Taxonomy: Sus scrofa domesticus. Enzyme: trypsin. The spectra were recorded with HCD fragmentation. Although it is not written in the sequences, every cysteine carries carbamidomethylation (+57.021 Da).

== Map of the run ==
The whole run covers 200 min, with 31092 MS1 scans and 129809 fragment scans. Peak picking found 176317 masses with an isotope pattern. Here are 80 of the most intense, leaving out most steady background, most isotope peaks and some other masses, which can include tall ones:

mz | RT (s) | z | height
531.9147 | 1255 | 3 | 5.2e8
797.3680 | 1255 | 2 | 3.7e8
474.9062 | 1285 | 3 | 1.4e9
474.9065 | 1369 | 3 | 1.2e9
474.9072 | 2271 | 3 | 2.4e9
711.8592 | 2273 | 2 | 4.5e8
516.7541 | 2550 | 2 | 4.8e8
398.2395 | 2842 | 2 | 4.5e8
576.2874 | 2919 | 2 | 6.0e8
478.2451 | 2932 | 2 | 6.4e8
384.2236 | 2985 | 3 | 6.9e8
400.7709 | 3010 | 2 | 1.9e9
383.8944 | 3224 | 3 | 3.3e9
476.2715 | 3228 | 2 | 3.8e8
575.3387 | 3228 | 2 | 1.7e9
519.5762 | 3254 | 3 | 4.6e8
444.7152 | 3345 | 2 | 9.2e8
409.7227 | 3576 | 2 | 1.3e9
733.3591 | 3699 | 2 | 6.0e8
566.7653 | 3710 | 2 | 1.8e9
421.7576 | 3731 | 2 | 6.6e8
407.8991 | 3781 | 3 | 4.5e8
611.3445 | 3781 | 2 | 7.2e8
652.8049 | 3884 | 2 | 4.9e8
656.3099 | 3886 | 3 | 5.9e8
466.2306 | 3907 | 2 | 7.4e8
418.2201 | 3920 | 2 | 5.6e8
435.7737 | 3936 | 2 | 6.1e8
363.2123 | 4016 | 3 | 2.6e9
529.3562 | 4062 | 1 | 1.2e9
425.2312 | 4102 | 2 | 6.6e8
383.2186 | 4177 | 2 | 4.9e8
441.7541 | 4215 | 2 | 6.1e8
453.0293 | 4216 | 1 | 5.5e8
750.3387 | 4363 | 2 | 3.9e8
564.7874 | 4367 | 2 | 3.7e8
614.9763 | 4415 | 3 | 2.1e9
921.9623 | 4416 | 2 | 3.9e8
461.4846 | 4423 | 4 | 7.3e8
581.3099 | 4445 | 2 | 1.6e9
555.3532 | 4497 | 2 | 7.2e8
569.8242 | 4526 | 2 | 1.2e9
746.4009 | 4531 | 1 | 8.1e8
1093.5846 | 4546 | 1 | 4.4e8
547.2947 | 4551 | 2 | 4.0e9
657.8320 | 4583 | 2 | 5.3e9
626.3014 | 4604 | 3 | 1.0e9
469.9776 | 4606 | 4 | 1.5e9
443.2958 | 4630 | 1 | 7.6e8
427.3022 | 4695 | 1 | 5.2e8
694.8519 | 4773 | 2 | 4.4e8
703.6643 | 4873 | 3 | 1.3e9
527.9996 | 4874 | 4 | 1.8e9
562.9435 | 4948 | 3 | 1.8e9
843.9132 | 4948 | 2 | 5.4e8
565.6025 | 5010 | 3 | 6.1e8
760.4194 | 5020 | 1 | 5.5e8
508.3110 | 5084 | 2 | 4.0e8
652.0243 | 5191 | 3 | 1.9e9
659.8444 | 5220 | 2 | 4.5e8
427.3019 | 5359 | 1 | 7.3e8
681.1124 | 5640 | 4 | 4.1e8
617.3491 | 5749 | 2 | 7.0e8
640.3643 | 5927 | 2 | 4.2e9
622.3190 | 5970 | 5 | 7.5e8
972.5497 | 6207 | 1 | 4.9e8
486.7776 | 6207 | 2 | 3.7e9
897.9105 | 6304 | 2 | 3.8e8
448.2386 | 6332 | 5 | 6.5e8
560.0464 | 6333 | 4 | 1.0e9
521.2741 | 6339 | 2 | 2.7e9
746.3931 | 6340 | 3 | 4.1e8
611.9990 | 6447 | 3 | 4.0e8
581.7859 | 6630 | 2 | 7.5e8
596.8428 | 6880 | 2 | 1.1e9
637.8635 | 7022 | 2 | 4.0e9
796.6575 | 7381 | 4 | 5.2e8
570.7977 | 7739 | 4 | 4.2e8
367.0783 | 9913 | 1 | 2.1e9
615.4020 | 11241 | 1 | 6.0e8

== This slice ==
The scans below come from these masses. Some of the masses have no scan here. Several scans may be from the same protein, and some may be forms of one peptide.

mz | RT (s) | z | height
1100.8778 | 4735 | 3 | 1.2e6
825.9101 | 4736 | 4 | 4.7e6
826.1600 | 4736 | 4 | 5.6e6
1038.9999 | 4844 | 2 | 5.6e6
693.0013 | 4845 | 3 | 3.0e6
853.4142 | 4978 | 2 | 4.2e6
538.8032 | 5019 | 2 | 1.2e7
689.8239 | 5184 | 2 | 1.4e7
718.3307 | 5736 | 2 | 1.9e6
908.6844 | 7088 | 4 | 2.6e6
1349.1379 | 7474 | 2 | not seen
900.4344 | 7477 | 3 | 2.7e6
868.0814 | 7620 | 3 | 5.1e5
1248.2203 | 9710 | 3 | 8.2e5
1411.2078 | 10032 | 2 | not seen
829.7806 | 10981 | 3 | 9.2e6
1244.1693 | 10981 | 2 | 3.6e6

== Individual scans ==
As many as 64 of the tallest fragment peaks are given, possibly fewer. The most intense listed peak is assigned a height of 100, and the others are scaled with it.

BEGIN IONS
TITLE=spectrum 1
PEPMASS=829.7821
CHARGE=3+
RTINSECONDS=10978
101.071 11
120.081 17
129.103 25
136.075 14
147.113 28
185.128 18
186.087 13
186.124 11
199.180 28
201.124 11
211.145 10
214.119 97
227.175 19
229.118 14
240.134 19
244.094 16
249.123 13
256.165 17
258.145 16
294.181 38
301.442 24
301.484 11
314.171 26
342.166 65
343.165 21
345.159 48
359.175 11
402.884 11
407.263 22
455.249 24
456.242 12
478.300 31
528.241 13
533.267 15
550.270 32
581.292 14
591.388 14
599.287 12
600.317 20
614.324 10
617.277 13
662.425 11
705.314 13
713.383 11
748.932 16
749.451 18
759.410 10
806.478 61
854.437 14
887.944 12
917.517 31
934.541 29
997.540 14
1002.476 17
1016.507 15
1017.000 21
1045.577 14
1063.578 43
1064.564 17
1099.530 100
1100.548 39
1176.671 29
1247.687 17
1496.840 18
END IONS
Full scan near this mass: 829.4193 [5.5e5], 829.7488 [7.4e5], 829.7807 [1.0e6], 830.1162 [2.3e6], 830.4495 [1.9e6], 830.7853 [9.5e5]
Top candidate: VNMIAALANVDQALEQGSALALFK, probability 0.99
Source protein: Ras GTPase-activating-like protein IQGAP1 (IQGAP1, A0A4X1UHJ2)
Matched peaks: {"y1": 147.113, "y2": 294.181, "y3": 407.263, "y4": 478.300, "y5": 591.388, "y6": 662.425, "y7": 749.451, "y8": 806.478, "y9": 934.541, "y10": 1063.578, "y11": 1176.671, "y12": 1247.687, "b2": 214.119, "b3": 345.159, "b6": 600.317, "b10": 997.540, "y1-H2O": 129.103, "y9-NH3": 917.517, "y10-H2O": 1045.577, "a2": 186.124, "int(IA)": 185.128, "int(AN)": 186.087, "int(DQ)": 244.094, "int(IAA)": 256.165, "int(ALE)": 314.171, "int(NMI)": 359.175, "imm(Q)": 101.071, "imm(F)": 120.081}

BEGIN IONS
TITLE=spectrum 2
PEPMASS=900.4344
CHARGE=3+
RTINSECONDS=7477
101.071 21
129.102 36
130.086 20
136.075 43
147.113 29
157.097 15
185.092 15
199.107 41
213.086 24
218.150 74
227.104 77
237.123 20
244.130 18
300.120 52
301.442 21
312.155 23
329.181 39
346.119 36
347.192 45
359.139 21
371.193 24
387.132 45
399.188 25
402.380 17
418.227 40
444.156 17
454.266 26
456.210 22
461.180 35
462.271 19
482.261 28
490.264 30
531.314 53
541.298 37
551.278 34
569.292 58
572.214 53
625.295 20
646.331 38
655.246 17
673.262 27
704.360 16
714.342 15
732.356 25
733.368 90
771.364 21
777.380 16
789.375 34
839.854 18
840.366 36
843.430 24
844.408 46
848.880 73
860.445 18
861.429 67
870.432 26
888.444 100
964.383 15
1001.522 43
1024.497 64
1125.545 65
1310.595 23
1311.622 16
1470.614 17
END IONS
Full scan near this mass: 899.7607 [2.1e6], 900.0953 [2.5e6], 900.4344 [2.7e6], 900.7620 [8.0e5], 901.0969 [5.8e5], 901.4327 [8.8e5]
Top candidate: SPDVGLYGVIPECGQTYQSDLAEAK with an M+2 precursor, probability 0.99
Source protein: Ras GTPase-activating-like protein IQGAP1 (IQGAP1, A0A4X1UHJ2)
Matched peaks: {"y1": 147.113, "y2": 218.150, "y3": 347.192, "y4": 418.227, "y5": 531.314, "y6": 646.331, "y7": 733.368, "y8": 861.429, "y9": 1024.497, "y10": 1125.545, "y15++": 848.880, "b2": 185.092, "b3": 300.120, "b4": 399.188, "b5": 456.210, "b6": 569.292, "b7": 732.356, "b8": 789.375, "b9": 888.444, "b10": 1001.522, "y1-H2O": 129.102, "y1-NH3": 130.086, "y3-H2O": 329.181, "y8-H2O": 843.430, "y8-NH3": 844.408, "y15-NH3++": 840.366, "b6-H2O": 551.278, "b7-H2O": 714.342, "b8-H2O": 771.364, "b9-H2O": 870.432, "a2": 157.097, "a4": 371.193, "a6": 541.298, "a7": 704.360, "a9": 860.445, "int(PE-CO)": 199.107, "int(PD)": 213.086, "int(PE)": 227.104, "int(PDV)": 312.155, "int(CGQ)": 346.119, "int(PEC)": 387.132, "int(PECG)": 444.156, "int(PDVGL)": 482.261, "int(PECGQ)": 572.214, "int(PECGQT)": 673.262, "imm(Q)": 101.071, "imm(Y)": 136.075}

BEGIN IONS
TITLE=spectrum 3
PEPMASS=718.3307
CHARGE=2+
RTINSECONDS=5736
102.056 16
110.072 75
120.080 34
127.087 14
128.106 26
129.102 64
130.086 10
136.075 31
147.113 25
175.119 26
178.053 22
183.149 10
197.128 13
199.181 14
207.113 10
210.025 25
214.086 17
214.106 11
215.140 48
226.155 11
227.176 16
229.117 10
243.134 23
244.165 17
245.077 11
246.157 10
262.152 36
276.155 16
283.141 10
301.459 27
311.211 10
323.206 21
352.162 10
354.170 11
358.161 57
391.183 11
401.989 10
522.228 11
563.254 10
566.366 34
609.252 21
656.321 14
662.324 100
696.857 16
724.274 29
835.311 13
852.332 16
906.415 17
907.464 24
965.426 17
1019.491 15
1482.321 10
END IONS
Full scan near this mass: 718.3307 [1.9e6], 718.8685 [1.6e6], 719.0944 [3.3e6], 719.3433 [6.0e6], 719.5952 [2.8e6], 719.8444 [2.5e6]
Top candidate: LEDLLQDSMDEK, probability 0.99
Source protein: Microtubule-actin cross-linking factor 1 (A0A4X1VUT9)
Matched peaks: {"y1": 147.113, "y2": 276.155, "y3": 391.183, "y4": 522.228, "y5": 609.252, "y6": 724.274, "y7": 852.332, "y8": 965.426, "b2": 243.134, "b3": 358.161, "y1-H2O": 129.102, "y1-NH3": 130.086, "y7-NH3": 835.311, "a2": 215.140, "imm(E)": 102.056}

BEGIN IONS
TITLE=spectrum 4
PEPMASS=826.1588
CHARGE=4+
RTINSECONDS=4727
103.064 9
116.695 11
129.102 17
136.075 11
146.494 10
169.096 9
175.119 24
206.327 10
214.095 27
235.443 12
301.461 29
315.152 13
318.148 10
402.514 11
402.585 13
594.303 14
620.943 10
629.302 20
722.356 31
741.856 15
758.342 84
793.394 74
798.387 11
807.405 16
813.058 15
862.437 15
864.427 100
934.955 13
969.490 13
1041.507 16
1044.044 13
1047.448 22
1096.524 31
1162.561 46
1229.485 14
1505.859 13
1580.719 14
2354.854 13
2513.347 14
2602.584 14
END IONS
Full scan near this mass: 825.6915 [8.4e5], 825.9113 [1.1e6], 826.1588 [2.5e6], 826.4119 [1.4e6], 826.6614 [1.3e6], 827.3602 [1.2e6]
Top candidate: RESGQAEPLQKEELQSGVDAGNIAAQQYQR with an M+1 precursor, probability 0.90
Source protein: Ras GTPase-activating-like protein IQGAP1 (IQGAP1, A0A4X1UHJ2)
Matched peaks: {"y1": 175.119, "y4": 594.303, "y5": 722.356, "y6": 793.394, "y7": 864.427, "b6": 629.302, "b6++": 315.152, "b7": 758.342, "b10": 1096.524, "b13++": 741.856, "b15++": 862.437, "b19++": 1041.507, "b22++": 1162.561, "b23+++": 813.058, "imm(Y)": 136.075}

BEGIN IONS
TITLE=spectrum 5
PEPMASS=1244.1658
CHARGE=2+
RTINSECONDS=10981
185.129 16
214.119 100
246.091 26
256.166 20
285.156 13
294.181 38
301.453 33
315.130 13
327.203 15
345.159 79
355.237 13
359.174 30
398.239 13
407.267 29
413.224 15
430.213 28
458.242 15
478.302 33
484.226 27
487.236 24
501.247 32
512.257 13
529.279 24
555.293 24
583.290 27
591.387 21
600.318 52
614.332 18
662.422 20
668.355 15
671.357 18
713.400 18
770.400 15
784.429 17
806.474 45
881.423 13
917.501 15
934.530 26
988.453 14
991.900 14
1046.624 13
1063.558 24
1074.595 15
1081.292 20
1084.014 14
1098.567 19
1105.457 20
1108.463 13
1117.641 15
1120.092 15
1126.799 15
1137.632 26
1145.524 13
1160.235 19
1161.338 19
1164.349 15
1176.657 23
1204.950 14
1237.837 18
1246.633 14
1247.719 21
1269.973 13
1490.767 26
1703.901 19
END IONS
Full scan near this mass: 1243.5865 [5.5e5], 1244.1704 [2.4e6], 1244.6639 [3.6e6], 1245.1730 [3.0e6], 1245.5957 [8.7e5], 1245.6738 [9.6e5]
The same neutral mass as scan 1, in a different charge state and at about the same time. The peaks in common include that scan's y2, y3, y4, y5, y6, y8, y9 and y11.
Top candidate: VNMIAALANVDQALEQGSALALFK, probability 0.99
Source protein: Ras GTPase-activating-like protein IQGAP1 (IQGAP1, A0A4X1UHJ2)
Matched peaks: {"y2": 294.181, "y3": 407.267, "y4": 478.302, "y5": 591.387, "y6": 662.422, "y8": 806.474, "y9": 934.530, "y11": 1176.657, "y14": 1490.767, "y16": 1703.901, "b2": 214.119, "b3": 345.159, "b4": 458.242, "b5": 529.279, "b6": 600.318, "b7": 713.400, "b8": 784.429, "y9-NH3": 917.501, "b5-NH3": 512.257, "b6-NH3": 583.290, "int(IA)": 185.129, "int(NM)": 246.091, "int(IAA)": 256.166, "int(ANV)": 285.156, "int(DQA)": 315.130, "int(AALA)": 327.203, "int(NMI)": 359.174, "int(LANV)": 398.239, "int(NMIA)": 430.213}

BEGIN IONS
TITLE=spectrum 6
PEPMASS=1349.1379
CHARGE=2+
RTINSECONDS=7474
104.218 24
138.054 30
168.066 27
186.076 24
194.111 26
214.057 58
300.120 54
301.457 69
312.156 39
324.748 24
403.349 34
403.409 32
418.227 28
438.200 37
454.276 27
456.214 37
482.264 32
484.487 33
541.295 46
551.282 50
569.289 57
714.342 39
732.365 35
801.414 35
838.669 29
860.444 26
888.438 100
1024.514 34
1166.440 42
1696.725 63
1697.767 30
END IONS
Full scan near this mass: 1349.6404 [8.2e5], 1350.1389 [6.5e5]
Top candidate: SPDVGLYGVIPECGQTYQSDLAEAK, probability 0.90
Source protein: Ras GTPase-activating-like protein IQGAP1 (IQGAP1, A0A4X1UHJ2)
Matched peaks: {"y4": 418.227, "y9": 1024.514, "y15": 1696.725, "b3": 300.120, "b5": 456.214, "b6": 569.289, "b7": 732.365, "b9": 888.438, "b5-H2O": 438.200, "b6-H2O": 551.282, "b7-H2O": 714.342, "a6": 541.295, "a9": 860.444, "int(PDV)": 312.156}

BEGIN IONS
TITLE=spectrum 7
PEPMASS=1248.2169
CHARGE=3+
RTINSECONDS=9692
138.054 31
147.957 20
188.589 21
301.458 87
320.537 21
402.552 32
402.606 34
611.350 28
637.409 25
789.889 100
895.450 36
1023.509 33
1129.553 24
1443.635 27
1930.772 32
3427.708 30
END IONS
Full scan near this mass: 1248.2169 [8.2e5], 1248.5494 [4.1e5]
Top candidate: GGYYYYHNLETQEGGWDEPPDFVQNFMQLSR with an M+2 precursor, probability 0.50; GGYYYYHN(+0.98)LETQEGGWDEPPDFVQNFMQLSR with an M+1 precursor, probability 0.05
Source protein: Ras GTPase-activating-like protein IQGAP1 (IQGAP1, A0A4X1UHJ2), if the peptide is right
Matched peaks, assuming the first: {"y7": 895.450, "y8": 1023.509, "y13++": 789.889}

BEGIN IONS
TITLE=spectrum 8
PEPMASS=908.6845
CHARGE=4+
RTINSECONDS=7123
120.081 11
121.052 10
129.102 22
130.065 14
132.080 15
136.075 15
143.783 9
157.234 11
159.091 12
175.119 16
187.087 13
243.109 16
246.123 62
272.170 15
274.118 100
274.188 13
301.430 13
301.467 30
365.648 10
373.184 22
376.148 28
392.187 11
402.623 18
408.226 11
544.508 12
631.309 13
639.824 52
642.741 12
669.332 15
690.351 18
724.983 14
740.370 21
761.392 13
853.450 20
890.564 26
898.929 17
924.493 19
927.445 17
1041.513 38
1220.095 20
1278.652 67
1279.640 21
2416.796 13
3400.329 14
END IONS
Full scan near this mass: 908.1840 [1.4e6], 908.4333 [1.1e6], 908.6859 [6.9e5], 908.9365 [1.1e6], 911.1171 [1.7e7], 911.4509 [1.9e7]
Top candidate: SWVNQMESQTGEASKLPYDVTPEQALAHEEVR with an M+2 precursor, probability 0.80; SWVN(+0.98)QMESQTGEASKLPYDVTPEQALAHEEVR with an M+1 precursor, probability 0.05
Source protein: Ras GTPase-activating-like protein IQGAP1 (IQGAP1, A0A4X1UHJ2)
Matched peaks, assuming the first: {"y1": 175.119, "y2": 274.188, "y5": 669.332, "y6": 740.370, "y7": 853.450, "y8": 924.493, "y11": 1278.652, "y11++": 639.824, "y12++": 690.351, "y16++": 927.445, "y22++": 1220.095, "b2": 274.118, "b3": 373.184, "y11-NH3++": 631.309, "a2": 246.123, "int(NQ)": 243.109, "int(PYD)": 376.148, "imm(Y)": 136.075, "imm(W)": 159.091}

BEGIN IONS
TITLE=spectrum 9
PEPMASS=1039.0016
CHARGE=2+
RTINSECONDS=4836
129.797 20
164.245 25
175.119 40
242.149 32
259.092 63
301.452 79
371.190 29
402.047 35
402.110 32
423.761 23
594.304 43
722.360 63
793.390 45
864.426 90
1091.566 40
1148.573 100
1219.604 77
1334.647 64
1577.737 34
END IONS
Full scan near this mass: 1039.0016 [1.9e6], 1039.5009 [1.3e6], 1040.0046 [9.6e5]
Top candidate: EELQSGVDAGNIAAQQYQR, probability 0.99
Source protein: Ras GTPase-activating-like protein IQGAP1 (IQGAP1, A0A4X1UHJ2)
Matched peaks: {"y1": 175.119, "y4": 594.304, "y5": 722.360, "y6": 793.390, "y7": 864.426, "y9": 1091.566, "y10": 1148.573, "y11": 1219.604, "y12": 1334.647, "y15": 1577.737, "b2": 259.092, "int(LQ)": 242.149, "int(ELQ)": 371.190}

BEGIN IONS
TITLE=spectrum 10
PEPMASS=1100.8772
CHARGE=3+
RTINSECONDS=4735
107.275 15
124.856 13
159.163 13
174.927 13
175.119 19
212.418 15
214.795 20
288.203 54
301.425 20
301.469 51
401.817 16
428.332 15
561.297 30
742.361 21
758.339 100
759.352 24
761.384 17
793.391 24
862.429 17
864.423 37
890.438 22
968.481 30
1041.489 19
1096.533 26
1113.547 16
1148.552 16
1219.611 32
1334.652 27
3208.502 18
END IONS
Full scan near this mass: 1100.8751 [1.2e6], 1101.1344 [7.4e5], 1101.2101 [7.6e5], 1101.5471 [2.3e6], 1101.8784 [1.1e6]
Against scan 9, the neutral mass is about 1223.62 Da heavier. The peaks in common include scan 9's y1, y6, y7, y11 and y12.
Top candidate: RESGQAEPLQKEELQSGVDAGNIAAQQYQR, probability 0.90
Source protein: Ras GTPase-activating-like protein IQGAP1 (IQGAP1, A0A4X1UHJ2)
Matched peaks: {"y1": 175.119, "y6": 793.391, "y7": 864.423, "y11": 1219.611, "y12": 1334.652, "b7": 758.339, "b9": 968.481, "b10": 1096.533, "b15++": 862.429, "b19++": 1041.489}

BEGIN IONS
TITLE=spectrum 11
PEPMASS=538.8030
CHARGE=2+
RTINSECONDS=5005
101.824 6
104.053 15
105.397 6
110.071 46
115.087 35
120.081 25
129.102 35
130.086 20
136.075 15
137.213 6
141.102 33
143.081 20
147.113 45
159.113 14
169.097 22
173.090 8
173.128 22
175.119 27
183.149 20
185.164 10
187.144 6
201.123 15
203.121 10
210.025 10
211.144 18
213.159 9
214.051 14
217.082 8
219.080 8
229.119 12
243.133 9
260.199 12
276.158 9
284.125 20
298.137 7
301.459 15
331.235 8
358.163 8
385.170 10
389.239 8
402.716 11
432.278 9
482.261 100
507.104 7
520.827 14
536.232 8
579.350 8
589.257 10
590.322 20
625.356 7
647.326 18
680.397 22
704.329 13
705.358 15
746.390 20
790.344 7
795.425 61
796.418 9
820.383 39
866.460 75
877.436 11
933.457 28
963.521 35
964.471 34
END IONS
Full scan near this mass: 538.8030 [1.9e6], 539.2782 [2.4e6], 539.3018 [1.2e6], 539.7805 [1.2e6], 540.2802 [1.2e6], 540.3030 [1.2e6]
Top candidate: IPADTFTALK, probability 0.99
Source protein: Ras GTPase-activating-like protein IQGAP1 (IQGAP1, A0A4X1UHJ2)
Matched peaks: {"y1": 147.113, "y2": 260.199, "y3": 331.235, "y4": 432.278, "y5": 579.350, "y6": 680.397, "y7": 795.425, "y8": 866.460, "y9": 963.521, "y9++": 482.261, "b2": 211.144, "y1-H2O": 129.102, "y1-NH3": 130.086, "a2": 183.149, "int(PAD)": 284.125, "int(PADT)": 385.170, "imm(F)": 120.081}
Probably co-isolated: ISMVEELEK/2 at m/z 539.28, with b2 201.123, y2 276.158, y3 389.239, y5 647.326, y6 746.390, y7 877.436, y8 964.471

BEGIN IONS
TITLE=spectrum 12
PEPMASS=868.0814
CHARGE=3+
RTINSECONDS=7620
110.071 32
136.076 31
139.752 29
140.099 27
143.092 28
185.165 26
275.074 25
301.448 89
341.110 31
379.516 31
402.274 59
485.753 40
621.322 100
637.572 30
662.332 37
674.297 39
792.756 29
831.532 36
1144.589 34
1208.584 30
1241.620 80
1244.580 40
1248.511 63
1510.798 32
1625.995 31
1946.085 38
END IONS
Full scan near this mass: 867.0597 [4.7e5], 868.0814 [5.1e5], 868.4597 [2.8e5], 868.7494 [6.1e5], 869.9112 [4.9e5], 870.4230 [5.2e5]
Top candidate: RWMEACLGEDLPPTTELEEGLR, probability 0.60
Source protein: Ras GTPase-activating-like protein IQGAP1 (IQGAP1, A0A4X1UHJ2), if the peptide is right
Matched peaks: {"y10": 1144.589, "y11": 1241.620, "y11++": 621.322, "b5": 674.297, "b10": 1248.511}

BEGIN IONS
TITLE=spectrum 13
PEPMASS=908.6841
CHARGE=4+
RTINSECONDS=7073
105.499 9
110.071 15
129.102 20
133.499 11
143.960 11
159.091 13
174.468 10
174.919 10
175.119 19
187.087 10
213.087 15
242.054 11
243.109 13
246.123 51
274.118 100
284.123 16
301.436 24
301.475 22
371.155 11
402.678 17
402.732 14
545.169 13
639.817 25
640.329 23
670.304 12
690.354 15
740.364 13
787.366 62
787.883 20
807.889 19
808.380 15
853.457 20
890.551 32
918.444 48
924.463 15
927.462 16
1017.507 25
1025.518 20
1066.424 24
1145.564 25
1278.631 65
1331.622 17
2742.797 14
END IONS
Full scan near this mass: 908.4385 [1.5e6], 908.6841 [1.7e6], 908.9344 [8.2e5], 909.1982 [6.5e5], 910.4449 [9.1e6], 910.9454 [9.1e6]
Top candidate: SWVNQMESQTGEASKLPYDVTPEQALAHEEVR with an M+2 precursor, probability 0.45; SWVN(+0.98)QMESQTGEASKLPYDVTPEQALAHEEVR with an M+1 precursor, probability 0.10
Source protein: Ras GTPase-activating-like protein IQGAP1 (IQGAP1, A0A4X1UHJ2), if the peptide is right
Matched peaks, assuming the first: {"y1": 175.119, "y6": 740.364, "y7": 853.457, "y11": 1278.631, "y11++": 639.817, "y12++": 690.354, "y16++": 927.462, "b2": 274.118, "y16-H2O++": 918.444, "a2": 246.123, "int(NQ)": 243.109, "imm(H)": 110.071, "imm(W)": 159.091}

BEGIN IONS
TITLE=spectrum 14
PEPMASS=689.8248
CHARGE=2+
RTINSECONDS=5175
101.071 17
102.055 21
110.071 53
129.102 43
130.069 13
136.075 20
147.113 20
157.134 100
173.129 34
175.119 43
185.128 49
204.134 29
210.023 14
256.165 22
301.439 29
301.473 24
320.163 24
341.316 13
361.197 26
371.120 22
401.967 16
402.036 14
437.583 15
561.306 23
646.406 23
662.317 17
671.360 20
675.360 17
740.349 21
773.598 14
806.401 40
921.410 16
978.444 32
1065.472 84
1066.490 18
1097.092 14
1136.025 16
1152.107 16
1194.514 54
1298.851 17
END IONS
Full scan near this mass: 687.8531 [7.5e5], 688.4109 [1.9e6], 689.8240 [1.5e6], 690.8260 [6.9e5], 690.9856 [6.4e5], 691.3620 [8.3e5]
Top candidate: ALESGDMNTVWR, probability 0.99
Source protein: Ras GTPase-activating-like protein IQGAP1 (IQGAP1, A0A4X1UHJ2)
Matched peaks: {"y1": 175.119, "y2": 361.197, "y4": 561.306, "y5": 675.360, "y6": 806.401, "y7": 921.410, "y8": 978.444, "y9": 1065.472, "y10": 1194.514, "b2": 185.128, "a2": 157.134, "imm(E)": 102.055}

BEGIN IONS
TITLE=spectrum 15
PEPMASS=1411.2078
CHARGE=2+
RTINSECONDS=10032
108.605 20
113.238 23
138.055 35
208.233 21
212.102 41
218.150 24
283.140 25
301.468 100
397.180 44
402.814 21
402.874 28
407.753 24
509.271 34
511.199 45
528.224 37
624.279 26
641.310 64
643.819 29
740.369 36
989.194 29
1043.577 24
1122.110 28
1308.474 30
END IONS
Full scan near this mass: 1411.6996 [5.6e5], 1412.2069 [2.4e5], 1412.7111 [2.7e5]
Top candidate: NPNAMLVNLEEPLASTYQDVLYQAK, probability 0.90
Source protein: Ras GTPase-activating-like protein IQGAP1 (IQGAP1, A0A4X1UHJ2)
Matched peaks: {"y2": 218.150, "y4": 509.271, "b2": 212.102, "b4": 397.180, "b5": 528.224, "b6": 641.310, "b7": 740.369, "b5-NH3": 511.199, "b6-NH3": 624.279, "int(PNA)": 283.140}

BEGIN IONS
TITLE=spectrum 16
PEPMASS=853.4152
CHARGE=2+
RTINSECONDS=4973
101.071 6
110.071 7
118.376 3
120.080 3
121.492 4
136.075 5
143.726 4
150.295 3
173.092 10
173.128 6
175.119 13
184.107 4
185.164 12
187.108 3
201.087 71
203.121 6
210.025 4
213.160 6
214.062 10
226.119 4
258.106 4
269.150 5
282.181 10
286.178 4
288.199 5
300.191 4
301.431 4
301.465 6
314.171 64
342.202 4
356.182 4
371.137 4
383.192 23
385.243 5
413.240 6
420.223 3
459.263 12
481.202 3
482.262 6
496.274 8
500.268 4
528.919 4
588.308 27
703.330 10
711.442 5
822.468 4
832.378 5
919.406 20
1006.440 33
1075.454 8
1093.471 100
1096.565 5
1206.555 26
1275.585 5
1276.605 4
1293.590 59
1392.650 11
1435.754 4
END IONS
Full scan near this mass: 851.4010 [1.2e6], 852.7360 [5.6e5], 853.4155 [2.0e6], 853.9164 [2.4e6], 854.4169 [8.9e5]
Top candidate: AELVSISSSEDEGNLR, probability 0.99
Source protein: Microtubule-actin cross-linking factor 1 (A0A4X1VUT9)
Matched peaks: {"y1": 175.119, "y2": 288.199, "y4": 459.263, "y5": 588.308, "y6": 703.330, "y7": 832.378, "y8": 919.406, "y9": 1006.440, "y10": 1093.471, "y11": 1206.555, "y12": 1293.590, "y13": 1392.650, "b2": 201.087, "b3": 314.171, "b4": 413.240, "b5": 500.268, "y10-H2O": 1075.454, "y12-H2O": 1275.585, "b5-H2O": 482.262, "a2": 173.092, "a3": 286.178, "a4": 385.243, "int(LV-CO)": 185.164, "int(VS)": 187.108, "int(LV)": 213.160, "int(LVS-H2O)": 282.181, "int(LVS)": 300.191, "int(ELV)": 342.202}

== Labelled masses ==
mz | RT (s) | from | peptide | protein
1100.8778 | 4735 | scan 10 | RESGQAEPLQKEELQSGVDAGNIAAQQYQR | IQGAP1
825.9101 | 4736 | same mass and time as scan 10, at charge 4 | RESGQAEPLQKEELQSGVDAGNIAAQQYQR | IQGAP1
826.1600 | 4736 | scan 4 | RESGQAEPLQKEELQSGVDAGNIAAQQYQR with an M+1 precursor | IQGAP1
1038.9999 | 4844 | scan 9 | EELQSGVDAGNIAAQQYQR | IQGAP1
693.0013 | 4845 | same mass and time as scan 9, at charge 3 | EELQSGVDAGNIAAQQYQR | IQGAP1
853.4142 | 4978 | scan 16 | AELVSISSSEDEGNLR | Microtubule-actin cross-linking factor 1 (A0A4X1VUT9)
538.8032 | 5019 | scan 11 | IPADTFTALK | IQGAP1
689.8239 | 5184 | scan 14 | ALESGDMNTVWR | IQGAP1
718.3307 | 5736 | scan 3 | LEDLLQDSMDEK | Microtubule-actin cross-linking factor 1 (A0A4X1VUT9)
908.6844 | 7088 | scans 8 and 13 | SWVNQMESQTGEASKLPYDVTPEQALAHEEVR with an M+2 precursor (uncertain) | IQGAP1
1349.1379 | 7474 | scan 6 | SPDVGLYGVIPECGQTYQSDLAEAK | IQGAP1
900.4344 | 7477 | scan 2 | SPDVGLYGVIPECGQTYQSDLAEAK with an M+2 precursor | IQGAP1
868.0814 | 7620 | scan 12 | RWMEACLGEDLPPTTELEEGLR (uncertain) | IQGAP1, if the peptide is right
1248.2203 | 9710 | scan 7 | GGYYYYHNLETQEGGWDEPPDFVQNFMQLSR with an M+2 precursor (uncertain) | IQGAP1, if the peptide is right
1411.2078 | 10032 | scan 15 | NPNAMLVNLEEPLASTYQDVLYQAK | IQGAP1
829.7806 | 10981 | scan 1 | VNMIAALANVDQALEQGSALALFK | IQGAP1
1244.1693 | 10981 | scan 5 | VNMIAALANVDQALEQGSALALFK | IQGAP1

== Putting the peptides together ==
- Scans 1, 2, 4, 5, 6, 8, 9, 10, 11, 14 and 15: 8 peptides of Ras GTPase-activating-like protein IQGAP1 (IQGAP1, A0A4X1UHJ2). These scans cover residues 232-266, 303-326, 358-387, 466-477, 648-672 and 1097-1128 of its 1586 residues. Scans 7, 12 and 13 may belong here too.
- Scans 3 and 16: 2 peptides of Microtubule-actin cross-linking factor 1 (A0A4X1VUT9). These scans cover residues 561-576 and 813-824 of its 7511 residues.